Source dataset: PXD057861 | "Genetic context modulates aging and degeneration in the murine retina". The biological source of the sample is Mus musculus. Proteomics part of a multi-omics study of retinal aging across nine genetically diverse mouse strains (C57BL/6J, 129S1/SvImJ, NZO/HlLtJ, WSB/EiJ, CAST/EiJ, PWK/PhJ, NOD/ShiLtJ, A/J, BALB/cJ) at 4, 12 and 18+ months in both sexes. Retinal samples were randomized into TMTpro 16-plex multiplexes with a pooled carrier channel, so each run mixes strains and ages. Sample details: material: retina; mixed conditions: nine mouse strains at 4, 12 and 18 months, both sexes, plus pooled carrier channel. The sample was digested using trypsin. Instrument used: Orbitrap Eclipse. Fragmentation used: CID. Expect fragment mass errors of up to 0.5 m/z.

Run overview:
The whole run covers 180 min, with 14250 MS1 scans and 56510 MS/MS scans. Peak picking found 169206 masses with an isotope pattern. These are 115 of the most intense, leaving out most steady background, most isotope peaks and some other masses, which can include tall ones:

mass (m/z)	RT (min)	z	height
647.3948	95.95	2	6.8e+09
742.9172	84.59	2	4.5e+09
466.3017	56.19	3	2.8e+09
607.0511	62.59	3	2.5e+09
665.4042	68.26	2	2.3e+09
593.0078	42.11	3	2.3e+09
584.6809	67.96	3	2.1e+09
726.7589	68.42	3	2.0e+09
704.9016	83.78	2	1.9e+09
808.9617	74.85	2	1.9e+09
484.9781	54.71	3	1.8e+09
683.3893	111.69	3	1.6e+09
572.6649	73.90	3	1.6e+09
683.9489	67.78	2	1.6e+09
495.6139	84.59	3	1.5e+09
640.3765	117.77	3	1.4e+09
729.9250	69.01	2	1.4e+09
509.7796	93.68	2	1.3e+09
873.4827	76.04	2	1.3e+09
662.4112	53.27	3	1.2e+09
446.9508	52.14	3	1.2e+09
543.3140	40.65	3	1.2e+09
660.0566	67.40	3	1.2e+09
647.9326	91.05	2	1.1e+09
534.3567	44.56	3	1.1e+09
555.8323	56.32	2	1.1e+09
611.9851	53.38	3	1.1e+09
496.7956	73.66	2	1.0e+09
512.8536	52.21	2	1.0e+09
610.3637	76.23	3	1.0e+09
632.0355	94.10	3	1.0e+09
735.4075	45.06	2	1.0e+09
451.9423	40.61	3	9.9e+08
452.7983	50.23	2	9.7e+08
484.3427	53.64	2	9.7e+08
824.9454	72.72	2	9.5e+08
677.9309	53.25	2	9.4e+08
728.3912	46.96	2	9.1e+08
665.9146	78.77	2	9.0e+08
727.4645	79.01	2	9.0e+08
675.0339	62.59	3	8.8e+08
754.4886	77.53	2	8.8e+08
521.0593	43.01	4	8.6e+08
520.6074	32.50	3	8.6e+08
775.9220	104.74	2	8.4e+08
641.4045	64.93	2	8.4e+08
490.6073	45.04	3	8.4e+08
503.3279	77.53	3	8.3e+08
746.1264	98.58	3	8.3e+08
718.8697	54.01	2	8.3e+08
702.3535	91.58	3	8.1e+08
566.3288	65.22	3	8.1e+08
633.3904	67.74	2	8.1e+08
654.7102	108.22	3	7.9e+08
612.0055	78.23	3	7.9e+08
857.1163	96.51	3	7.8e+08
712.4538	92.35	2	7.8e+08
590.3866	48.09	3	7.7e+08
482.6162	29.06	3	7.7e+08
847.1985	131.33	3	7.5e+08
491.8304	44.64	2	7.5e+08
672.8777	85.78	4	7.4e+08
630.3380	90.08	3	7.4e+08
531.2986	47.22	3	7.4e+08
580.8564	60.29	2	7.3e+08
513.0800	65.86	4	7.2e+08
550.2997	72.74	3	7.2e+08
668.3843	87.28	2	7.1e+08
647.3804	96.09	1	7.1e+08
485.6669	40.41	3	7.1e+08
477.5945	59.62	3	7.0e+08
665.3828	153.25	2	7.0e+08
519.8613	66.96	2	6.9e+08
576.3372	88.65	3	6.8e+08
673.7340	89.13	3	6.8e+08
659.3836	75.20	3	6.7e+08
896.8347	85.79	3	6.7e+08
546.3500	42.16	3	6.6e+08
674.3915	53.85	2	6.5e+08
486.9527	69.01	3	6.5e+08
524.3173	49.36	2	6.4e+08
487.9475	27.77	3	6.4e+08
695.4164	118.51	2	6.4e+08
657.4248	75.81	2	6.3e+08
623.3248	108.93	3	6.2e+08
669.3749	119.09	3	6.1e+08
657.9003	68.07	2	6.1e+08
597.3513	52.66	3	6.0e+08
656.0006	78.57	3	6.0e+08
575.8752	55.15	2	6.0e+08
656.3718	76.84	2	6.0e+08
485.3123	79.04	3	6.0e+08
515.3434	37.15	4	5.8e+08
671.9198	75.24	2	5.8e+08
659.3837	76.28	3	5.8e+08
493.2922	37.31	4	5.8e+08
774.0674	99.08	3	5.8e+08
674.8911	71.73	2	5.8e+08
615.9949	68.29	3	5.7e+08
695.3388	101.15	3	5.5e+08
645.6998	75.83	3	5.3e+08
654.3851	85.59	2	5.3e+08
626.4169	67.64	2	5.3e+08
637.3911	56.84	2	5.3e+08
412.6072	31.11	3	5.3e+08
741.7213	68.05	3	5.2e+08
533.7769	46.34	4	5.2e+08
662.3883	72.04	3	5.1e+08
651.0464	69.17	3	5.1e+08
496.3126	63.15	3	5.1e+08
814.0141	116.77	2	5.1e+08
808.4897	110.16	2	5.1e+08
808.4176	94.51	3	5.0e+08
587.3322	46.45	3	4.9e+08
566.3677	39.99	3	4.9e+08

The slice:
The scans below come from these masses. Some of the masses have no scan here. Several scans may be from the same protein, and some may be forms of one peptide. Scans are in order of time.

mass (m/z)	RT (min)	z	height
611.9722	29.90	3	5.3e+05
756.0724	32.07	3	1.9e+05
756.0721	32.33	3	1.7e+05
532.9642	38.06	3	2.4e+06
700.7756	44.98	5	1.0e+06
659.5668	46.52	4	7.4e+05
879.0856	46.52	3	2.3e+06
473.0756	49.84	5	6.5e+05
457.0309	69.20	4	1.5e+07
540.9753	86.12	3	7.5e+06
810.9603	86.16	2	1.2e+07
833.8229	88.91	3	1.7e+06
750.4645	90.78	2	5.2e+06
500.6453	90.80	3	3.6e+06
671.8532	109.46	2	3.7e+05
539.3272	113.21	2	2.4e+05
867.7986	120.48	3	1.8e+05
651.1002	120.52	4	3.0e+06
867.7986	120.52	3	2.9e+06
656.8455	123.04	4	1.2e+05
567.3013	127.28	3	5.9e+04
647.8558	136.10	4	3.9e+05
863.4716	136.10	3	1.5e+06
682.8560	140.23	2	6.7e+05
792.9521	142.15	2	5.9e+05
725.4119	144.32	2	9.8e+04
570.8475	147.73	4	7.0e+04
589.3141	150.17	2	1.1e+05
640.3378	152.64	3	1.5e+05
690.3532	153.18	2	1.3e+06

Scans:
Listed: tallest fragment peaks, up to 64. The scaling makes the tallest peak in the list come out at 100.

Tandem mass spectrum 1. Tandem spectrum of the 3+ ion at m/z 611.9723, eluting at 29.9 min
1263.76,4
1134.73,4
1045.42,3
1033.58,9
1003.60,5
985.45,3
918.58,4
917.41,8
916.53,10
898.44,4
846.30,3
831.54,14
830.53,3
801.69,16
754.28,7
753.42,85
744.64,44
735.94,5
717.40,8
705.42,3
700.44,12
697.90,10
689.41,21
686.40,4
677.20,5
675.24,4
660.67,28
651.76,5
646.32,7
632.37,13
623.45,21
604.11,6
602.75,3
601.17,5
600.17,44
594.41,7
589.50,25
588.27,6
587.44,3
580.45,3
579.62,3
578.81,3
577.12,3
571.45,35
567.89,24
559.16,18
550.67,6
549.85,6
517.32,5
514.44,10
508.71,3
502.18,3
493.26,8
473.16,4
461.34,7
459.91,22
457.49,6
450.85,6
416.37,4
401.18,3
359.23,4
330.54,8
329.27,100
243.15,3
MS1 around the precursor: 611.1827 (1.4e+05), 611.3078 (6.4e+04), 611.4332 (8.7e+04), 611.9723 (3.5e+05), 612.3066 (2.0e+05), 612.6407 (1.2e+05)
Peak identities:
329.27,y(3) +PGR
457.49,y(4) +Q
514.44,y(5) +G
571.45,y(6) +G
700.44,y(7) +E
916.53,y(9) +DT
1003.60,y(10) +S
461.34,b(2) +(+304.21)-GV
589.50,b(3) +Q
717.40,b(5) +AG
831.54,b(6) +N
459.91,b(7)²⁺ +S
1033.58,b(8) +D
1134.73,b(9) +T
567.89,b(9)²⁺
1263.76,b(10) +E
632.37,b(10)²⁺
689.41,b(12)²⁺ +GG
753.42,b(13)²⁺ +Q
830.53,b(15)²⁺ +PG
744.64,b(13)-H2O²⁺
559.16,b(9)-H2O²⁺ or y(11)²⁺
623.45,y(13)²⁺ or b(10)-H2O²⁺
660.67,b(4) or b(11)²⁺
801.69,y(8) or b(14)²⁺
Suggested sequence: (+304.21)-GVQAGNSDTEGGQPGR
Confidence: 0.99
Other candidates: none
From: Apoptotic chromatin condensation inducer in the nucleus (Acin1, Q9JIX8)

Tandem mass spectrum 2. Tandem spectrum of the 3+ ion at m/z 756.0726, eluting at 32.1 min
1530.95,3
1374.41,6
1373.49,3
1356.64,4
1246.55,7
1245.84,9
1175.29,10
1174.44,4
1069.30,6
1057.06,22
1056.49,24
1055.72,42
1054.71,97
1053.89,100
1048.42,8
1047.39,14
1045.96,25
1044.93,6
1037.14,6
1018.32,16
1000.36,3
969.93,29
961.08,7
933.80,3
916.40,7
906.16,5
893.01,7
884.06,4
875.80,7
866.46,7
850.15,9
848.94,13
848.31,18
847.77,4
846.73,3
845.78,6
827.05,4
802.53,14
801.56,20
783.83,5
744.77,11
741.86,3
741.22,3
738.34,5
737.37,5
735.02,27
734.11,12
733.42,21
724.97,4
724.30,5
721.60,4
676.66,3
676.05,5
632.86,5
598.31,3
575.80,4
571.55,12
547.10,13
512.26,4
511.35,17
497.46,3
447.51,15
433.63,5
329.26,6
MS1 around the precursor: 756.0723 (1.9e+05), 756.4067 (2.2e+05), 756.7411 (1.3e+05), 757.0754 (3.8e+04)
Against scan 1, the neutral mass is about 432.30 Da heavier. The peaks in common include that scan's y(3) and y(6). Shifted by that mass, divided by the ion's charge: scan 1's b(7)²⁺ to 676.05 (b(8)²⁺ here), b(10)²⁺ to 848.94 (b(11)²⁺ here), b(13)²⁺ to 969.93 (b(14)²⁺ here).
Peak identities:
329.26,y(3) +PGR
571.55,y(6) +GGQ
801.56,y(8) +TE
1245.84,y(13)
447.51,b(3)²⁺ +(+304.21)-K(+304.21)GV
511.35,b(4)²⁺ +Q
547.10,b(5)²⁺ +A
575.80,b(6)²⁺ +G
676.05,b(8)²⁺ +NS
733.42,b(9)²⁺ +D
848.94,b(11)²⁺ +TE
969.93,b(14)²⁺ +GGQ
1018.32,b(15)²⁺ +P
497.46,y(5)-NH3
875.80,b(3)-H2O
Suggested sequence: (+304.21)-K(+304.21)GVQAGNSDTEGGQPGR
Confidence: 0.99
Other candidates: none
From: Apoptotic chromatin condensation inducer in the nucleus (Acin1, Q9JIX8)

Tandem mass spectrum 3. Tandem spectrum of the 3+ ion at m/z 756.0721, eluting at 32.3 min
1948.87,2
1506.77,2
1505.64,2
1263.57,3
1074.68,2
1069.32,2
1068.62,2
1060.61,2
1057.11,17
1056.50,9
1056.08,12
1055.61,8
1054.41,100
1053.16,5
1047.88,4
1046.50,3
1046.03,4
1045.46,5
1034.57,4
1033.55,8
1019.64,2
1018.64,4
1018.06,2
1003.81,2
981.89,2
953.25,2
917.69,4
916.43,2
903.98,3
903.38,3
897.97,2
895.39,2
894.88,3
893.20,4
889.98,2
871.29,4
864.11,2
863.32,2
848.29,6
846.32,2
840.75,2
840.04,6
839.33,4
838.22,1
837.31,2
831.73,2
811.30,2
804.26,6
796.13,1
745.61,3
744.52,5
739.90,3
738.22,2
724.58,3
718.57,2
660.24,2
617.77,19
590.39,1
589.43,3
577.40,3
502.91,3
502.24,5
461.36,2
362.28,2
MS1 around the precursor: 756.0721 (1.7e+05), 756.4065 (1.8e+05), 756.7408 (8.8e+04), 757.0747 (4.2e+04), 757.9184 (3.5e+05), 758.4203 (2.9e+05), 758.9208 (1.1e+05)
Relative to scan 1, this peptide measures about 432.30 Da heavier. Recurring here: that scan's b(2), b(8) and b(10).
Peak identities:
502.24,y(7)²⁺
617.77,y(9)²⁺ +TE
804.26,y(13)²⁺
839.33,y(14)²⁺ +A
903.38,y(15)²⁺ +Q
362.28,b(1) +(+304.21)-G
461.36,b(2) +V
1033.55,b(8)
1263.57,b(10) +TE
1505.64,b(13) +GGQ
1034.57,b(8) iso1
1506.77,b(13) iso1
Suggested sequence: (+304.21)-GVQAGNSDTEGGQPGRK(+304.21)
Confidence: 0.99
Other candidates: none
From: Apoptotic chromatin condensation inducer in the nucleus (Acin1, Q9JIX8)

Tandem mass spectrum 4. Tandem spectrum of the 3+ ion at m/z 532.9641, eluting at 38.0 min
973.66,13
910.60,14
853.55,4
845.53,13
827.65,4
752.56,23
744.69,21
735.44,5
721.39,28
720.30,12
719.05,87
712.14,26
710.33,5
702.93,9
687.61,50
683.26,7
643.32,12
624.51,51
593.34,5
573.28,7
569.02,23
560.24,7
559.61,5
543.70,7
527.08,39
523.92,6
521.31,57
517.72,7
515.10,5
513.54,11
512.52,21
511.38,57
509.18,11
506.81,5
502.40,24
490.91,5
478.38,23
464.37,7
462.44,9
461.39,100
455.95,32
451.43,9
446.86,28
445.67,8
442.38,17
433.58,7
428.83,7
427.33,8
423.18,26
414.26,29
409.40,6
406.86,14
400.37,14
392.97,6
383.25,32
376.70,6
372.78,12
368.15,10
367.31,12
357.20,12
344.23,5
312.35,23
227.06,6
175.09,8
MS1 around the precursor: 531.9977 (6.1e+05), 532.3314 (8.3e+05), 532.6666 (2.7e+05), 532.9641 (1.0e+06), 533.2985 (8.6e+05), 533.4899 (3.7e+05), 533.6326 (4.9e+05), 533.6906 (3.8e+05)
Peak identities:
312.35,y(2) +HR
383.25,y(3) +A
511.38,y(4) +Q
624.51,y(5) +L
752.56,y(6) +Q
853.55,y(7) +T
427.33,y(7)²⁺
910.60,y(8) +G
455.95,y(8)²⁺
569.02,y(10)²⁺ +PE
461.39,b(2) +(+304.21)-GV
687.61,b(4) +PE
744.69,b(5) +G
845.53,b(6) +T
973.66,b(7) +Q
712.14,b(11)²⁺
446.86,y(8)-H2O²⁺
827.65,b(6)-H2O
478.38,b(7)-H2O²⁺
527.08,precursor-H2O³⁺
462.44,b(2) iso1
512.52,y(4) iso1
Suggested sequence: (+304.21)-GVPEGTQLQAHR
Confidence: 0.99
Other candidates: none
From: Y-box-binding protein 3 (Ybx3, Q9JKB3)

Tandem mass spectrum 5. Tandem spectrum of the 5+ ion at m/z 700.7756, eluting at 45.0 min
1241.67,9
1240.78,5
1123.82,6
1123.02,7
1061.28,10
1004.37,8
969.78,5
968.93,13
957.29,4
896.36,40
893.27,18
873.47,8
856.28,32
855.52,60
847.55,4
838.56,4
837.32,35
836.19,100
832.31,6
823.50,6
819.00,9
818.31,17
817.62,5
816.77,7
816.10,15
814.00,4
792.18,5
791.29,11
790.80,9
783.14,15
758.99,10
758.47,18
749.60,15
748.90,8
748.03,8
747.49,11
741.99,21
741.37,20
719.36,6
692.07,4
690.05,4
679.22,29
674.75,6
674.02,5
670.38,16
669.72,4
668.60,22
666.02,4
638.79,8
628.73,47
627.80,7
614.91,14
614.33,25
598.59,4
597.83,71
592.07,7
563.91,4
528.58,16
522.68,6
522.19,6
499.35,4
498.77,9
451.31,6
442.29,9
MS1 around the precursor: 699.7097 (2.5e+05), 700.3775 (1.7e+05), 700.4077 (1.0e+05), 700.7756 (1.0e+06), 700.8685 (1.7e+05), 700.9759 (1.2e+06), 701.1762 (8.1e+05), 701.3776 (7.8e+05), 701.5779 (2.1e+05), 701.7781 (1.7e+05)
Peak identities:
451.31,y(1) +K(+304.21)
442.29,y(2)²⁺ +K(+304.21)
614.33,y(6)²⁺
679.22,y(7)²⁺ +E
747.49,y(8)²⁺ +H
783.14,y(9)²⁺ +A
847.55,y(10)²⁺ +E
896.36,y(11)²⁺ +P
597.83,y(11)³⁺
1123.02,y(15)²⁺
563.91,b(5)²⁺
628.73,b(6)²⁺ +E
741.37,b(8)²⁺ +PE
791.29,b(9)²⁺ +V
855.52,b(10)²⁺ +E
968.93,b(12)²⁺ +PE
1004.37,b(13)²⁺ +A
873.47,b(19)³⁺
528.58,b(4)²⁺ or y(4)²⁺
816.10,y(17)³⁺ or b(17)³⁺
Suggested sequence: (+304.21)-K(+304.21)SC(+57.02)AAEPEVEPEAHEGDGDK(+304.21)K(+304.21)
Confidence: 0.99
Other candidates: none
From: Hepatoma-derived growth factor (Hdgf, P51859)

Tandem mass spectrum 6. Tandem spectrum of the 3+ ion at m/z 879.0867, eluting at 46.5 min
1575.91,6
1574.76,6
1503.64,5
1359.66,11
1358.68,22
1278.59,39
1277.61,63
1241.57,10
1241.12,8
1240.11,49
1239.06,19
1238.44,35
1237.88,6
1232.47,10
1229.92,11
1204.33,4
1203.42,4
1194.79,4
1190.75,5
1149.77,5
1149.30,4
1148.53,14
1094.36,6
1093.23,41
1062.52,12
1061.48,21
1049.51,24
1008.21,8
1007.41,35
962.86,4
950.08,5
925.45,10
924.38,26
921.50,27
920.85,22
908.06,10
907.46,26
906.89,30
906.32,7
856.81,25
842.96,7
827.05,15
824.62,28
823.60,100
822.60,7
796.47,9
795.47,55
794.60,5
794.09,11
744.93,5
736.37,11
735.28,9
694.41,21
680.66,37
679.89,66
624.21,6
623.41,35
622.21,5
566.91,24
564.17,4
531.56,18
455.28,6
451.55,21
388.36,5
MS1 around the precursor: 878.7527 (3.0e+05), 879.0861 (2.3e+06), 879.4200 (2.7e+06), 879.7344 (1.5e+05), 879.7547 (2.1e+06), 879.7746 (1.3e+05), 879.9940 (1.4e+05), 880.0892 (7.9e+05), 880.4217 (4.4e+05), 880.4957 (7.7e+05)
Peak identities:
795.47,y(5)
924.38,y(6) +E
1061.48,y(7) +H
531.56,y(7)²⁺
1358.68,y(10) +PEA
679.89,y(10)²⁺
794.09,y(12)²⁺ +VE
906.89,y(14)²⁺ +PE
694.41,b(4)
823.60,b(5) +E
1049.51,b(7) +PE
1148.53,b(8) +V
1277.61,b(9) +E
1503.64,b(11) +PE
1574.76,b(12) +A
856.81,b(13)²⁺ +H
920.85,b(14)²⁺ +E
1093.23,b(18)²⁺
566.91,y(8)²⁺ or y(13)-H2O³⁺
623.41,y(3) or b(3)
1007.41,y(16)²⁺ or b(16)²⁺
796.47,y(5) iso1
824.62,b(5) iso1
925.45,y(6) iso1
1062.52,y(7) iso1
1278.59,b(9) iso1
1359.66,y(10) iso1
1575.91,b(12) iso1
Suggested sequence: (+304.21)-SC(+57.02)AAEPEVEPEAHEGDGDK(+304.21)
Confidence: 0.99
Other candidates: none
From: Hepatoma-derived growth factor (Hdgf, P51859)

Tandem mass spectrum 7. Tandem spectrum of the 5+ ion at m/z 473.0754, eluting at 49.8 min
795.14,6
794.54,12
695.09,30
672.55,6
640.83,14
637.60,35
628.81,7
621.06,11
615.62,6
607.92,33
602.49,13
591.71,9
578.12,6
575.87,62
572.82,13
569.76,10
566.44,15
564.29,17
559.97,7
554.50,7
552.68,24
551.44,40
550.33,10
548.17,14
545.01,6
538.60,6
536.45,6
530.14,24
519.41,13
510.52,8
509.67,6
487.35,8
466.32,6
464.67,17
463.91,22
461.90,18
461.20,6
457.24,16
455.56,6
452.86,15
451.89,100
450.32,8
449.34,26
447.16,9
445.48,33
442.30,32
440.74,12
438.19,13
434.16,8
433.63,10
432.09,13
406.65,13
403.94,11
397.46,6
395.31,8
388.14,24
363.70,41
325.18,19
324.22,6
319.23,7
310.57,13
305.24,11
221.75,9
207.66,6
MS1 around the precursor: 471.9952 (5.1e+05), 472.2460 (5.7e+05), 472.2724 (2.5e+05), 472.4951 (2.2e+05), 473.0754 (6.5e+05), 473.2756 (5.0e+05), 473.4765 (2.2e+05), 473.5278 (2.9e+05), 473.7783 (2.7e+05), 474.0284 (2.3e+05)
Peak identities:
319.23,y(2)²⁺ +WK(+304.21)
572.82,y(6)²⁺
695.09,y(8)²⁺ +DE
463.91,y(8)³⁺
607.92,y(9)³⁺ +K(+304.21)
442.30,b(1) +(+304.21)-H
221.75,b(1)²⁺
545.01,b(4)²⁺ +VK(+304.21)D
794.54,b(8)²⁺
575.87,b(9)³⁺ +H
637.60,y(7)²⁺ or y(2)
Suggested sequence: (+304.21)-HVK(+304.21)DEQIEHWK(+304.21)
Confidence: 0.90
Other candidates: none
From: Lysine-specific histone demethylase 1A (Kdm1a, Q6ZQ88)

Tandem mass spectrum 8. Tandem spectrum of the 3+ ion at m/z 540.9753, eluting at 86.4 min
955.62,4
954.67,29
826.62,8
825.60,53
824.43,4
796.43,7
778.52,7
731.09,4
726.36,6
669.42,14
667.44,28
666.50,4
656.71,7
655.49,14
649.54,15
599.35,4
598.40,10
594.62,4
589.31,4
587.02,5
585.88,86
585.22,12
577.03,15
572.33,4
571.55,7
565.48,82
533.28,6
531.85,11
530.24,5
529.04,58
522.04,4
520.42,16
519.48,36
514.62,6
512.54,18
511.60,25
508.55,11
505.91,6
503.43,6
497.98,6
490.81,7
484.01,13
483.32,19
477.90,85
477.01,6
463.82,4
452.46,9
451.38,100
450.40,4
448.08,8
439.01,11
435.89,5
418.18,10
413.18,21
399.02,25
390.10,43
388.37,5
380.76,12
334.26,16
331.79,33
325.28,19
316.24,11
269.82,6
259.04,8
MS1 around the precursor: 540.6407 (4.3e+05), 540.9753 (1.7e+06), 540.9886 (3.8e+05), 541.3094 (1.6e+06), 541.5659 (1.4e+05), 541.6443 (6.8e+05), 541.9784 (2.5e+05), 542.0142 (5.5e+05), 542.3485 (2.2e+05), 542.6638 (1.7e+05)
Peak identities:
451.38,y(1) +K(+304.21)
269.82,y(2)²⁺ +S
667.44,y(3) +E
334.26,y(3)²⁺
796.43,y(4) +E
399.02,y(4)²⁺
529.04,y(6)²⁺ +PY
565.48,b(2) +(+304.21)-LF
331.79,b(3)²⁺ +P
825.60,b(4) +Y
954.67,b(5) +E
477.90,b(5)²⁺
585.88,b(7)²⁺ +ES
649.54,y(3)-H2O
778.52,y(4)-H2O
577.03,b(7)-H2O²⁺
452.46,y(1) iso1
826.62,b(4) iso1
955.62,b(5) iso1
Suggested sequence: (+304.21)-LFPYEESK(+304.21)
Confidence: 0.99
Other candidates: none
From: Hepatoma-derived growth factor (Hdgf, P51859)

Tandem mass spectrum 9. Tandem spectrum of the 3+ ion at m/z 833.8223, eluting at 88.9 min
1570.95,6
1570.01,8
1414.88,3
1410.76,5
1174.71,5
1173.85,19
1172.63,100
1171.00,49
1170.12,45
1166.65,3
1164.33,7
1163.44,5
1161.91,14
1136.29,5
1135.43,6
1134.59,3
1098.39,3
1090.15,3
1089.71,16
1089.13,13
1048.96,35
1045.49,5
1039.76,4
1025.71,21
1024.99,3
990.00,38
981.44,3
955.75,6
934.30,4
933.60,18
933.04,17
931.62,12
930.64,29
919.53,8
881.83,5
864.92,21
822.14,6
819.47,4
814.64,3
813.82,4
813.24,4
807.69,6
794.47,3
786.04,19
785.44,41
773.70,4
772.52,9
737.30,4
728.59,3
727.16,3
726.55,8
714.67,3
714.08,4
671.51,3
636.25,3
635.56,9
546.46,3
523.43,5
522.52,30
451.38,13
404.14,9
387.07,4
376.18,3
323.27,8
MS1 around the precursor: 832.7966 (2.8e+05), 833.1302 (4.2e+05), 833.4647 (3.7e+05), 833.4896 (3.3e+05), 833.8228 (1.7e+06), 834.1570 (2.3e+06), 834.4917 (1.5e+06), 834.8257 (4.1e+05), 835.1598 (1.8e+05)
Peak identities: none
Suggested sequence: no reliable match

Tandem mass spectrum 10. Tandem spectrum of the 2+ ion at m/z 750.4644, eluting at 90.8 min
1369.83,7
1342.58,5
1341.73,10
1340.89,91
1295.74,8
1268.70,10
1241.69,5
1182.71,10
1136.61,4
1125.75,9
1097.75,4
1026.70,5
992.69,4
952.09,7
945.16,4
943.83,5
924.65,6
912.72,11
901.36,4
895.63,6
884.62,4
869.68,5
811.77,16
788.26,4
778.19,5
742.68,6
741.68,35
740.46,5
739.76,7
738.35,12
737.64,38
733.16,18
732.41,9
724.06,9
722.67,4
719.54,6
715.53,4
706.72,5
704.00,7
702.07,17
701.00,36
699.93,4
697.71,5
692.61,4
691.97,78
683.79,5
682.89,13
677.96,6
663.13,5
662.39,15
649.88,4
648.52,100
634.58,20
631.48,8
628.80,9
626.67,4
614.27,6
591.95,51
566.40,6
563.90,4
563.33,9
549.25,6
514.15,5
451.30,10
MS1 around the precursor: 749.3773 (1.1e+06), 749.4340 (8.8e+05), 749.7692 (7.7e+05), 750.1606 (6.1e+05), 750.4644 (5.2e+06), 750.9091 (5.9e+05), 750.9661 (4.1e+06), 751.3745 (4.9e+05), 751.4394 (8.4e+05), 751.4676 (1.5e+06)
Peak identities:
869.68,y(9)
631.48,b(3) +(+304.21)-GIR
912.72,b(6) +PAI
1026.70,b(7) +N
1125.75,b(8) +V
563.33,b(8)²⁺
1182.71,b(9) +G
591.95,b(9)²⁺
1295.74,b(10) +L
648.52,b(10)²⁺
691.97,b(11)²⁺ +S
614.27,b(3)-NH3
895.63,b(6)-NH3
884.62,a(6)
741.68,precursor-H2O²⁺
Suggested sequence: (+304.21)-GIRPAINVGLSV
Confidence: 0.99
Other candidates: none
From: ATP synthase F(1) complex subunit alpha, mitochondrial (Atp5f1a, Q03265)

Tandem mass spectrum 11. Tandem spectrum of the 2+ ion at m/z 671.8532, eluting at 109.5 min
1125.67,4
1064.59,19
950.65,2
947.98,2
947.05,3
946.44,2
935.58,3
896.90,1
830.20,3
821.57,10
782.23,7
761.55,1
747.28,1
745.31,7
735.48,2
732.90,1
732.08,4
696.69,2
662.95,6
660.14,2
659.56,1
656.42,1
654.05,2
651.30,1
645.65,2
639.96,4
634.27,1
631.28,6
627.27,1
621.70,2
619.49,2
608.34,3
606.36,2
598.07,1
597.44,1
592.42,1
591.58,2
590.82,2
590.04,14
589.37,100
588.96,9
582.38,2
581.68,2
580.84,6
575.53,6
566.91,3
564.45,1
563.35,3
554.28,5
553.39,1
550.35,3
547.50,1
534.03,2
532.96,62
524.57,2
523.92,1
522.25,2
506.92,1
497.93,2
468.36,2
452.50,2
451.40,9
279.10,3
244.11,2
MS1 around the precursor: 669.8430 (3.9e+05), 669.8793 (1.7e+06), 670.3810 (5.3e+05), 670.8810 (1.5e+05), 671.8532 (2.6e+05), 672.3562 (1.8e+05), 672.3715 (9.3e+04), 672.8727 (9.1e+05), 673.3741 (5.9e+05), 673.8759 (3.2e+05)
Peak identities:
279.10,y(2) +IF
608.34,b(3) +(+304.21)-TAM
821.57,b(5) +NV
935.58,b(6) +N
1064.59,b(7) +E
662.95,precursor-H2O²⁺
Suggested sequence: (+304.21)-TAMNVNEIF
Confidence: 0.75
Other candidates: none
From: Ras-related protein Rab-5C (Rab5c, P35278), if the peptide is right

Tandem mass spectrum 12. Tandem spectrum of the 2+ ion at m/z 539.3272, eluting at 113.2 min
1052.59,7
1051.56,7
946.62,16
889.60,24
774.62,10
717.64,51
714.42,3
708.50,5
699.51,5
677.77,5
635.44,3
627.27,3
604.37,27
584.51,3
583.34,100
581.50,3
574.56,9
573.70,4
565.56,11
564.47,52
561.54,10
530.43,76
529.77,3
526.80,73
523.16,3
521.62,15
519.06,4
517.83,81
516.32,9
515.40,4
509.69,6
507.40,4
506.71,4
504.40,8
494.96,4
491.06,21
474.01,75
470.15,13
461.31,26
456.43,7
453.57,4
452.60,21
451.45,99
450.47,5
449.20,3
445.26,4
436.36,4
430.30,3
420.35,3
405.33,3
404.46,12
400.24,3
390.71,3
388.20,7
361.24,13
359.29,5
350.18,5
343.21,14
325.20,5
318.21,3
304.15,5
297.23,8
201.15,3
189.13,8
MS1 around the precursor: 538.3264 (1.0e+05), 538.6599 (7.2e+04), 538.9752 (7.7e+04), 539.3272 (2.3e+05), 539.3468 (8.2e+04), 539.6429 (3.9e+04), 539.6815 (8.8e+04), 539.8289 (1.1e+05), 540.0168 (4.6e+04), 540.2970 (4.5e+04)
Peak identities:
189.13,y(2) +GI
304.15,y(3) +D
361.24,y(4) +G
474.01,y(5) +I
561.54,y(6) +S
404.46,b(1) +(+304.21)-V
604.37,b(3) +LS
717.64,b(4) +I
774.62,b(5) +G
889.60,b(6) +D
946.62,b(7) +G
343.21,y(4)-H2O
456.43,y(5)-H2O
699.51,b(4)-H2O
530.43,precursor-H2O²⁺
405.33,b(1) iso1
Suggested sequence: (+304.21)-VLSIGDGI
Confidence: 0.99
Other candidates: none
From: ATP synthase F(1) complex subunit alpha, mitochondrial (Atp5f1a, Q03265)

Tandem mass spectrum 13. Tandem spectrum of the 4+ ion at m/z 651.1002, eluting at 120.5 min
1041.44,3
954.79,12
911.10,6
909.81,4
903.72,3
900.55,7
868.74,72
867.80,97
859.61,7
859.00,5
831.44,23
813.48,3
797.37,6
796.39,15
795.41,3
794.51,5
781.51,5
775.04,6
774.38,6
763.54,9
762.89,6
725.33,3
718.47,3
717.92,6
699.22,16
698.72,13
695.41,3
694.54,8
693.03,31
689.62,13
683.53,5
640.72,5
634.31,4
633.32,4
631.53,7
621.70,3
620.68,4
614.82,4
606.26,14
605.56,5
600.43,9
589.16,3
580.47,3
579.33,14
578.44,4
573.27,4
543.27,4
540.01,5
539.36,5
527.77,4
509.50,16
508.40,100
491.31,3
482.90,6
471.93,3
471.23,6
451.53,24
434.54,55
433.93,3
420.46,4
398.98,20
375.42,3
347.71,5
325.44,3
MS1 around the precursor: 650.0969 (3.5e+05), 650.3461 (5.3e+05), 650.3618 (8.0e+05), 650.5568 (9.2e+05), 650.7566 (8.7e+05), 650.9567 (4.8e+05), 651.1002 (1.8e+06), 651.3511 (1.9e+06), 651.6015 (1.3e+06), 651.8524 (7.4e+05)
Peak identities:
451.53,y(1) +K(+304.21)
508.40,y(2) +G
694.54,y(3) +W
781.51,y(4) +S
903.72,y(13)²⁺
578.44,b(3) +(+304.21)-SVS
796.39,b(5) +AF
398.98,b(5)²⁺
434.54,b(6)²⁺ +A
831.44,b(13)²⁺
954.79,b(15)²⁺ +C(+57.02)S
867.80,y(12)²⁺ or b(6)
509.50,y(2) iso1
695.41,y(3) iso1
797.37,b(5) iso1
Suggested sequence: (+304.21)-SVSAFAPIC(+57.02)NPVLC(+57.02)SWGK(+304.21)
Confidence: 0.99
Other candidates: none
From: S-formylglutathione hydrolase (Esd, Q9R0P3)

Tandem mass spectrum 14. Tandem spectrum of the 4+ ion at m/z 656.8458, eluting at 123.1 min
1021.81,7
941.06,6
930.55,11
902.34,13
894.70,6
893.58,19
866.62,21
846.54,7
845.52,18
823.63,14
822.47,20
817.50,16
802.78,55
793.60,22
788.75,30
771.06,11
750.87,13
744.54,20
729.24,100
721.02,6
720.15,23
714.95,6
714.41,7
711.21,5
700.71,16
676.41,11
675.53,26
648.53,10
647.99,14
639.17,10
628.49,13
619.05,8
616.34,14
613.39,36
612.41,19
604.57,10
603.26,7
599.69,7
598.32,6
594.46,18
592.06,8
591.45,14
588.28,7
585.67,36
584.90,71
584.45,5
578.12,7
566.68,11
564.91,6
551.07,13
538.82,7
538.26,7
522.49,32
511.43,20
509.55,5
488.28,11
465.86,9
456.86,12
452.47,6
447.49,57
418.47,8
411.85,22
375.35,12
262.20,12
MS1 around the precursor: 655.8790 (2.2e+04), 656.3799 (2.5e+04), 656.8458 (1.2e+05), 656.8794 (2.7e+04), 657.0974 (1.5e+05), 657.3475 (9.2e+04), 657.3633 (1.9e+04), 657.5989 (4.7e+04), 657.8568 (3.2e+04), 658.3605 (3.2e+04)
Peak identities:
262.20,y(2) +SR
375.35,y(3) +L
488.28,y(4) +L
616.34,y(5) +Q
744.54,y(6) +Q
845.52,y(7) +T
700.71,y(13)²⁺
729.24,y(14)²⁺ +G
802.78,y(15)²⁺ +F
866.62,y(16)²⁺ +Q
902.34,y(17)²⁺ +A
675.53,b(4)
822.47,b(5) +F
893.58,b(6) +A
447.49,b(6)²⁺
584.90,b(8)²⁺ +QF
613.39,b(9)²⁺ +G
714.41,b(11)²⁺ +SD
771.06,b(12)²⁺ +L
941.06,b(16)²⁺
598.32,y(5)-H2O
793.60,y(15)-H2O²⁺
676.41,b(4) iso1
846.54,y(7) iso1
894.70,b(6) iso1
Suggested sequence: (+304.21)-EVAAFAQFGSDLD(-18.01)AATQQLLSR
Confidence: 0.65
Other candidates: (+304.21)-EVAAFAQFGSDLDAAT(-18.01)QQLLSR (prob. 0.05); (+304.21)-EVAAFAQFGSD(-18.01)LDAATQQLLSR (prob. 0.05); (+304.21)-EVAAFAQFGS(-18.01)DLDAATQQLLSR (prob. 0.05)
From: ATP synthase F(1) complex subunit alpha, mitochondrial (Atp5f1a, Q03265)

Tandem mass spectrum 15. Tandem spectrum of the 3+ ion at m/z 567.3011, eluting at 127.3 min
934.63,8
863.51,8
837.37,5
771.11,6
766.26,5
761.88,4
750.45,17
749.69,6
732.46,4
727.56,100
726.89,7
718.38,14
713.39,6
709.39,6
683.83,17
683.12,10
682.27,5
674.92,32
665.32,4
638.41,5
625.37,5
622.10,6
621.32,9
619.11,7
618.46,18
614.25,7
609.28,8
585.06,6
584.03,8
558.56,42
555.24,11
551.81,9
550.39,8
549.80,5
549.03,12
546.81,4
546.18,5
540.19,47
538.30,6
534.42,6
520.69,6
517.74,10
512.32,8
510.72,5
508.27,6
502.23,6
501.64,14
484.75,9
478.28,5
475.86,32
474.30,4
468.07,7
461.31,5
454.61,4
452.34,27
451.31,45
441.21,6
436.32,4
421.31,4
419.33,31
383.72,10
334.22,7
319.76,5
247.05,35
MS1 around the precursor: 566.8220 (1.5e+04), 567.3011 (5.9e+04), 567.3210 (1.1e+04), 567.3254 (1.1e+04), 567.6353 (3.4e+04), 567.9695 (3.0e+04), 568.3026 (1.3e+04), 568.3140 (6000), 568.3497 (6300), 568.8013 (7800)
Peak identities:
247.05,y(2) +PM
334.22,y(3) +S
534.42,y(5) +SL
621.32,y(6) +S
750.45,y(7) +E
863.51,y(8) +L
934.63,y(9) +A
638.41,b(3) +(+304.21)-AYV
383.72,b(4)²⁺ +Q
837.37,b(5) +A
419.33,b(5)²⁺
475.86,b(6)²⁺ +L
540.19,b(7)²⁺ +E
683.83,b(10)²⁺ +SSL
727.56,b(11)²⁺ +S
618.46,b(9)-H2O²⁺
674.92,b(10)-H2O²⁺
718.38,b(11)-H2O²⁺
Suggested sequence: (+304.21)-AYVQALESSLSPM
Confidence: 0.90
Other candidates: none
From: BBSome complex member BBS1 (Bbs1, Q3V3N7)

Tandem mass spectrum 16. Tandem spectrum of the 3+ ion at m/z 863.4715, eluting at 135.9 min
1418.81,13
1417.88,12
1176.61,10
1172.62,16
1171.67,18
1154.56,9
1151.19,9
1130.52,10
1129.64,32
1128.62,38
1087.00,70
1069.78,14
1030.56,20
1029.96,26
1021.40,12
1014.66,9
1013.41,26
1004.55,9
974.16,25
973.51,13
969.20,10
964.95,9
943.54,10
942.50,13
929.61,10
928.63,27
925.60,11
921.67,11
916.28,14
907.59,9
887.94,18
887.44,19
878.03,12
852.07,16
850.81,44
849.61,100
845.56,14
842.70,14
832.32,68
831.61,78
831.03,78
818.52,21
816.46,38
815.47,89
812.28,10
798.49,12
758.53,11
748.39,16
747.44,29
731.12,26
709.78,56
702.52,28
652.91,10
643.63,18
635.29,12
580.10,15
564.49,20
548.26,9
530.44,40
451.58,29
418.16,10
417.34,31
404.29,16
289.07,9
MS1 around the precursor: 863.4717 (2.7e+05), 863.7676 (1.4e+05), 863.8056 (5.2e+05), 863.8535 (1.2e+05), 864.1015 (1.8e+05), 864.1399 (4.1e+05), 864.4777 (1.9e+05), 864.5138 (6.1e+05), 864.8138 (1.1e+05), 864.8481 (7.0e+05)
Peak identities:
417.34,y(3) +QNR
530.44,y(4) +L
758.53,y(6) +DL
815.47,y(7) +G
928.63,y(8) +I
1171.67,y(10) +NE
404.29,b(1) +(+304.21)-V
702.52,b(5)
849.61,b(6) +F
1176.61,b(9) +PTE
652.91,b(10)²⁺ +Q
1417.88,b(11) +I
709.78,b(11)²⁺
831.03,b(13)²⁺ +NE
887.44,b(14)²⁺ +I
916.28,b(15)²⁺ +G
973.51,b(16)²⁺ +D
1087.00,b(18)²⁺ +LL
798.49,y(7)-NH3
418.16,y(3) iso1
816.46,y(7) iso1
929.61,y(8) iso1
1172.62,y(10) iso1
Suggested sequence: (+304.21)-VGIGAFPTEQINEIGDLLQNR
Confidence: 0.99
Other candidates: none
From: Adenylosuccinate synthetase isozyme 1 (Adss1, P28650)

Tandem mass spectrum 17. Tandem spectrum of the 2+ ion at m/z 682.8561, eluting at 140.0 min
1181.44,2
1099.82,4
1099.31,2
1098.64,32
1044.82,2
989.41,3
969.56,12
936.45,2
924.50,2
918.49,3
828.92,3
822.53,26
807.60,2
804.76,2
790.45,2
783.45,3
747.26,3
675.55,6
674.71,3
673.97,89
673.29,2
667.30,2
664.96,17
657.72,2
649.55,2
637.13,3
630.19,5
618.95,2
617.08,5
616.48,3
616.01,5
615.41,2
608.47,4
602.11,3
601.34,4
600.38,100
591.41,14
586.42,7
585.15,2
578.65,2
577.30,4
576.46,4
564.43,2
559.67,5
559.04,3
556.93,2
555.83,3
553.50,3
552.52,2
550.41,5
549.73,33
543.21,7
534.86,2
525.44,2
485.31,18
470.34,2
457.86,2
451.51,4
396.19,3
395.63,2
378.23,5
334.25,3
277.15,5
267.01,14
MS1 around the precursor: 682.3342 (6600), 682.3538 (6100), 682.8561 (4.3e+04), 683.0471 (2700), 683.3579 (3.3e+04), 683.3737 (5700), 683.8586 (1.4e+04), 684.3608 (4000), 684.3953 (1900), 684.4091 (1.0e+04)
Peak identities:
267.01,y(2) +TF
396.19,y(3) +E
543.21,y(4) +F
918.49,y(7) +EVF
989.41,y(8) +A
576.46,b(3) +(+304.21)-AAE
675.55,b(4) +V
822.53,b(5) +F
969.56,b(6) +F
1098.64,b(7) +E
378.23,y(3)-H2O
673.97,precursor-H2O²⁺
Suggested sequence: (+304.21)-AAEVFFETF
Confidence: 0.99
Other candidates: none
From: Alpha-centractin (Actr1a, P61164) (or a close relative)

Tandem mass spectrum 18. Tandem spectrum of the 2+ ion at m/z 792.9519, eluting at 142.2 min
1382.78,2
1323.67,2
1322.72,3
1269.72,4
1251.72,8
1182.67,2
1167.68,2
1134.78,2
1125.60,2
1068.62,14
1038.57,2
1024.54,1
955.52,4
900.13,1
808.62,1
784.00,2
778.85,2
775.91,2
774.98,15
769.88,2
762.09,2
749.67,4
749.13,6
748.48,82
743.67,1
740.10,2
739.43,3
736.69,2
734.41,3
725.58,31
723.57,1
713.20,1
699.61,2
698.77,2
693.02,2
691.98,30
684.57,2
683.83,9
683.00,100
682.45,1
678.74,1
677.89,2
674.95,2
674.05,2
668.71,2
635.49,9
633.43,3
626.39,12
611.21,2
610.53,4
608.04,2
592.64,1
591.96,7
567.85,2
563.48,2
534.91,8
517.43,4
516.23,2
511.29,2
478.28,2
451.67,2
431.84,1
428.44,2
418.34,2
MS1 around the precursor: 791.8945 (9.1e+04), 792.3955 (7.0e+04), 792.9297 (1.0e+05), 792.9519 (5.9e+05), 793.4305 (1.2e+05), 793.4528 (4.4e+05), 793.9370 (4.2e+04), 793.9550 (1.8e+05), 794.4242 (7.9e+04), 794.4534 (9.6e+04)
Peak identities:
517.43,y(6)
1167.68,y(11)
955.52,b(5)
1068.62,b(6) +I
1125.60,b(7) +G
1269.72,b(9) +GS
563.48,b(2)-H2O
1251.72,b(9)-H2O
Suggested sequence: (+304.21)-LYSTWIGGSILA
Confidence: 0.90
Other candidates: none
From: Alpha-centractin (Actr1a, P61164) (or a close relative)

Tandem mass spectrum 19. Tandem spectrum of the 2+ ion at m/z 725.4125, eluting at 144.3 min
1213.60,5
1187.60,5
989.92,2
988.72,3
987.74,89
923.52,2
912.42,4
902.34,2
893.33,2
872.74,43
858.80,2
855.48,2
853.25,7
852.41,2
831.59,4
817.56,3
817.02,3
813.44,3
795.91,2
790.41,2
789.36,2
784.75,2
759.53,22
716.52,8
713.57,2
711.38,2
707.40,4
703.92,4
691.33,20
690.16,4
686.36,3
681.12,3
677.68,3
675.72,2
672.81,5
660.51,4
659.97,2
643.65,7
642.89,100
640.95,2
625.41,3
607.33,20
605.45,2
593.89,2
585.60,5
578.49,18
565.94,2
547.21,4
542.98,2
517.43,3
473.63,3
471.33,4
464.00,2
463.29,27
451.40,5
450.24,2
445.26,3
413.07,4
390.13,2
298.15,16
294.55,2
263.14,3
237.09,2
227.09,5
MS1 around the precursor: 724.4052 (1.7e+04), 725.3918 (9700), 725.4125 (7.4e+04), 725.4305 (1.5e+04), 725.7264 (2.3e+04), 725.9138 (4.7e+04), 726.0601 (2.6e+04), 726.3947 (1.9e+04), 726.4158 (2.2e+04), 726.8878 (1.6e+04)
Peak identities:
237.09,y(2) +AF
463.29,y(4) +PE
578.49,y(5) +D
691.33,y(6) +L
660.51,b(3) +(+304.21)-ELL
759.53,b(4) +V
872.74,b(5) +L
987.74,b(6) +D
445.26,y(4)-H2O
988.72,b(6) iso1
Suggested sequence: (+304.21)-ELLVLDPEAF
Confidence: 0.99
Other candidates: none
From: BBSome complex member BBS1 (Bbs1, Q3V3N7)

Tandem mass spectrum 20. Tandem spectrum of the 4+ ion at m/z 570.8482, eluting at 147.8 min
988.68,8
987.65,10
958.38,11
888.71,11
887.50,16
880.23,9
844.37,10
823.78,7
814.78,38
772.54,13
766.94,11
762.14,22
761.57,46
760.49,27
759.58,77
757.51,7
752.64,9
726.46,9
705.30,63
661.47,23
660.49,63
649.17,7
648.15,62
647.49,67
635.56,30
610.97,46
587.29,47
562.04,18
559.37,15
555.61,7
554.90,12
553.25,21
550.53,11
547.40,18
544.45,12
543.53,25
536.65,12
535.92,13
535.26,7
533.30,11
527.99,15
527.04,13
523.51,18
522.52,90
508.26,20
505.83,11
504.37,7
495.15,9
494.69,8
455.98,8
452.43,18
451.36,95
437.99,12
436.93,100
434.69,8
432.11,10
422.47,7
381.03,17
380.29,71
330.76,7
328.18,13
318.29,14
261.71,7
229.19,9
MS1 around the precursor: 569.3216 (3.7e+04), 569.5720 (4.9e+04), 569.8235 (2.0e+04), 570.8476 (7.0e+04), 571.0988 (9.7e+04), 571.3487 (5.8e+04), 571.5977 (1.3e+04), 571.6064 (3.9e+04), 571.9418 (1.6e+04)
Compared with scan 19, the neutral mass is about 830.55 Da heavier. Recurring here: that scan's b(3), b(4) and b(6).
Peak identities:
451.36,y(1) +K(+304.21)
522.52,y(2) +A
261.71,y(2)²⁺
635.56,y(3) +L
318.29,y(3)²⁺
647.49,y(9)²⁺
705.30,y(10)²⁺ +D
761.57,y(11)²⁺ +L
547.40,b(2) +(+304.21)-EL
660.49,b(3) +L
330.76,b(3)²⁺
759.58,b(4) +V
987.65,b(6) +LD
766.94,b(11)²⁺
823.78,b(12)²⁺ +I
880.23,b(13)²⁺ +L
504.37,y(2)-H2O
752.64,y(11)-H2O²⁺
814.78,b(12)-H2O²⁺
452.43,y(1) iso1
523.51,y(2) iso1
661.47,b(3) iso1
760.49,b(4) iso1
988.68,b(6) iso1
Suggested sequence: (+304.21)-ELLVLDPEAFTILAK(+304.21)
Confidence: 0.99
Other candidates: none
From: BBSome complex member BBS1 (Bbs1, Q3V3N7)

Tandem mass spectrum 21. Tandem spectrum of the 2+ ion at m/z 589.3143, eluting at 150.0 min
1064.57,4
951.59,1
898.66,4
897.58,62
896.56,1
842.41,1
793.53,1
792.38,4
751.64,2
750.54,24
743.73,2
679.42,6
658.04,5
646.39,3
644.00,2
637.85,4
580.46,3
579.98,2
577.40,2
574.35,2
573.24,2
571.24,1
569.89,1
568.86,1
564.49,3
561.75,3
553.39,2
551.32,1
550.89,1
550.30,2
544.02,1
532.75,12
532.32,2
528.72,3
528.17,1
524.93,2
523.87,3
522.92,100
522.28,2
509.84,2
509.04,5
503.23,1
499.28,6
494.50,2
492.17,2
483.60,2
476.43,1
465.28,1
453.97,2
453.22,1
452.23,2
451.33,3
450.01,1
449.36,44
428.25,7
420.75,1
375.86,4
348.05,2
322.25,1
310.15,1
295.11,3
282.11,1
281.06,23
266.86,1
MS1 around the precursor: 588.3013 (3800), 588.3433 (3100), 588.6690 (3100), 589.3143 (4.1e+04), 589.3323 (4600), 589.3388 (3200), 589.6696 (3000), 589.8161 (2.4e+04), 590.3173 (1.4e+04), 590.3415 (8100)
Peak identities:
281.06,y(2) +FD
428.25,y(3) +F
499.28,y(4) +A
646.39,y(5) +F
679.42,b(3) +(+304.21)-NLF
750.54,b(4) +A
897.58,b(5) +F
580.46,precursor-H2O²⁺
751.64,b(4) iso1
898.66,b(5) iso1
Suggested sequence: (+304.21)-NLFAFFD
Confidence: 0.90
Other candidates: none
From: Aspartate aminotransferase, mitochondrial (Got2, P05202)

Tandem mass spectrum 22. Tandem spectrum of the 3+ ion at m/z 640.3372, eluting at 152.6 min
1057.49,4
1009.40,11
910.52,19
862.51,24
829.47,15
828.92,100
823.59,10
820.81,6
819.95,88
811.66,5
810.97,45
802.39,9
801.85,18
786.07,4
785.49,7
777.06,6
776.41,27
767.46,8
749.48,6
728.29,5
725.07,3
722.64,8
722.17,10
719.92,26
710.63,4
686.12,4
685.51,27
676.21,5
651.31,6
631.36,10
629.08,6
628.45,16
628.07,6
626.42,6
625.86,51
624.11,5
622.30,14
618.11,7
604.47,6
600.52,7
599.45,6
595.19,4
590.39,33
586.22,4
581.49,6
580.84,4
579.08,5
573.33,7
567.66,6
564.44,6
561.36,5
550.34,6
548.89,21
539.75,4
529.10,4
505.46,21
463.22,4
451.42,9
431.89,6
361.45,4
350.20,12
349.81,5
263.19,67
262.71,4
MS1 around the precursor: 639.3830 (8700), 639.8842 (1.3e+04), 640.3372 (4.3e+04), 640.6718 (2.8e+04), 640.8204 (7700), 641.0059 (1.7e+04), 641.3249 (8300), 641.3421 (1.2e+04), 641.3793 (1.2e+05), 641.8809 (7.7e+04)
Peak identities: none
Suggested sequence: no reliable match

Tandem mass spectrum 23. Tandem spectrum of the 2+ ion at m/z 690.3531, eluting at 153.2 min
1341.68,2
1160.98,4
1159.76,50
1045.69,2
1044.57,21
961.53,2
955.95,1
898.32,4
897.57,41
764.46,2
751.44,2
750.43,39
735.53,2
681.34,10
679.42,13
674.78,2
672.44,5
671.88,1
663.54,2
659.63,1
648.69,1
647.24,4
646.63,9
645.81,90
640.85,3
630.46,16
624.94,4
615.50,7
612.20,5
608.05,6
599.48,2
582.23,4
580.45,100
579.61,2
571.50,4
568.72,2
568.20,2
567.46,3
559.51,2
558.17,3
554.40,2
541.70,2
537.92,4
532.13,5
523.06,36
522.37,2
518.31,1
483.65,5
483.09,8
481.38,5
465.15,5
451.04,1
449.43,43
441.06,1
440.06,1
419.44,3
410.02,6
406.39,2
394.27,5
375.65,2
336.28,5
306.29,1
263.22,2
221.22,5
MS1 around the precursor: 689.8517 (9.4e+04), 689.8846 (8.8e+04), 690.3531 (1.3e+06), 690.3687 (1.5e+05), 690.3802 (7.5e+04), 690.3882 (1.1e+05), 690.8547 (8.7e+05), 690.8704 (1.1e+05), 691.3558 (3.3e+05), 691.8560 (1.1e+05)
Relative to scan 21, this peptide measures about 202.08 Da heavier. Recurring here: scan 21's b(3), b(4) and b(5). Moved by the same mass: scan 21's y(2) to 483.09 (y(4) here), y(3) to 630.46 (y(5) here).
Peak identities:
221.22,y(2) +MA
336.28,y(3) +D
483.09,y(4) +F
630.46,y(5) +F
419.44,b(1) +(+304.21)-N
679.42,b(3) +LF
750.43,b(4) +A
897.57,b(5) +F
1044.57,b(6) +F
1159.76,b(7) +D
465.15,y(4)-H2O
612.20,y(5)-H2O
681.34,precursor-H2O²⁺
751.44,b(4) iso1
1045.69,b(6) iso1
Suggested sequence: (+304.21)-NLFAFFDMA
Confidence: 0.99
Other candidates: none
From: Aspartate aminotransferase, mitochondrial (Got2, P05202)

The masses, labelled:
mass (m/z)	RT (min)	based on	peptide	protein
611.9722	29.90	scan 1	(+304.21)-GVQAGNSDTEGGQPGR	Acin1
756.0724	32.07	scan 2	(+304.21)-K(+304.21)GVQAGNSDTEGGQPGR	Acin1
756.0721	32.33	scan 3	(+304.21)-GVQAGNSDTEGGQPGRK(+304.21)	Acin1
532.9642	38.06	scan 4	(+304.21)-GVPEGTQLQAHR	Ybx3
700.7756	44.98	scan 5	(+304.21)-K(+304.21)SC(+57.02)AAEPEVEPEAHEGDGDK(+304.21)K(+304.21)	Hdgf
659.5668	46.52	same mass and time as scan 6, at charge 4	(+304.21)-SC(+57.02)AAEPEVEPEAHEGDGDK(+304.21)	Hdgf
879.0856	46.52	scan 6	(+304.21)-SC(+57.02)AAEPEVEPEAHEGDGDK(+304.21)	Hdgf
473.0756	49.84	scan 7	(+304.21)-HVK(+304.21)DEQIEHWK(+304.21)	Kdm1a
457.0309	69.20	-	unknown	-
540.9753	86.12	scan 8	(+304.21)-LFPYEESK(+304.21)	Hdgf
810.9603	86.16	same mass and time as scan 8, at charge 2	(+304.21)-LFPYEESK(+304.21)	Hdgf
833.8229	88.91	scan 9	unknown	-
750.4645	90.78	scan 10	(+304.21)-GIRPAINVGLSV	Atp5f1a
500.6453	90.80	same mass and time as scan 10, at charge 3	(+304.21)-GIRPAINVGLSV	Atp5f1a
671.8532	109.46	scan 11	(+304.21)-TAMNVNEIF (uncertain)	Rab5c, if the peptide is right
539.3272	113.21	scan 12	(+304.21)-VLSIGDGI	Atp5f1a
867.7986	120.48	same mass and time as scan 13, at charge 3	(+304.21)-SVSAFAPIC(+57.02)NPVLC(+57.02)SWGK(+304.21)	Esd
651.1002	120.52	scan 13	(+304.21)-SVSAFAPIC(+57.02)NPVLC(+57.02)SWGK(+304.21)	Esd
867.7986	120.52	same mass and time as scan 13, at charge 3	(+304.21)-SVSAFAPIC(+57.02)NPVLC(+57.02)SWGK(+304.21)	Esd
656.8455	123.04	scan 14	(+304.21)-EVAAFAQFGSDLD(-18.01)AATQQLLSR (site uncertain)	Atp5f1a
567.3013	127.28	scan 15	(+304.21)-AYVQALESSLSPM	Bbs1
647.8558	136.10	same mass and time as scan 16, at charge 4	(+304.21)-VGIGAFPTEQINEIGDLLQNR	Adss1
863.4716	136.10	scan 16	(+304.21)-VGIGAFPTEQINEIGDLLQNR	Adss1
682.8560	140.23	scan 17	(+304.21)-AAEVFFETF	Actr1a (or a close relative)
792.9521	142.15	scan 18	(+304.21)-LYSTWIGGSILA	Actr1a (or a close relative)
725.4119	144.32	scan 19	(+304.21)-ELLVLDPEAF	Bbs1
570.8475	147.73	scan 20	(+304.21)-ELLVLDPEAFTILAK(+304.21)	Bbs1
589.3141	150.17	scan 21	(+304.21)-NLFAFFD	Got2
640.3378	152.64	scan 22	unknown	-
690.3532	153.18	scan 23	(+304.21)-NLFAFFDMA	Got2

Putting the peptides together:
- Scans 1, 2 and 3: 3 peptides of Apoptotic chromatin condensation inducer in the nucleus (Acin1, Q9JIX8). These scans cover residues 831-848 of its 1338 residues.
- Scans 5, 6 and 8: 3 peptides of Hepatoma-derived growth factor (Hdgf, P51859). These scans cover residues 63-70 and 106-126 of its 237 residues.
- Scans 10, 12 and 14: 3 peptides of ATP synthase F(1) complex subunit alpha, mitochondrial (Atp5f1a, Q03265). These scans cover residues 74-81, 403-414 and 442-463 of its 553 residues.
- Scans 15, 19 and 20: 3 peptides of BBSome complex member BBS1 (Bbs1, Q3V3N7). These scans cover residues 227-241 and 466-478 of its 593 residues.
- Scans 17 and 18: 2 peptides of Alpha-centractin (Actr1a, P61164). These scans cover residues 124-132 and 337-348 of its 376 residues. Each could also come from a close relative.
- Scans 21 and 23: 2 peptides of Aspartate aminotransferase, mitochondrial (Got2, P05202). These scans cover residues 237-245 of its 430 residues.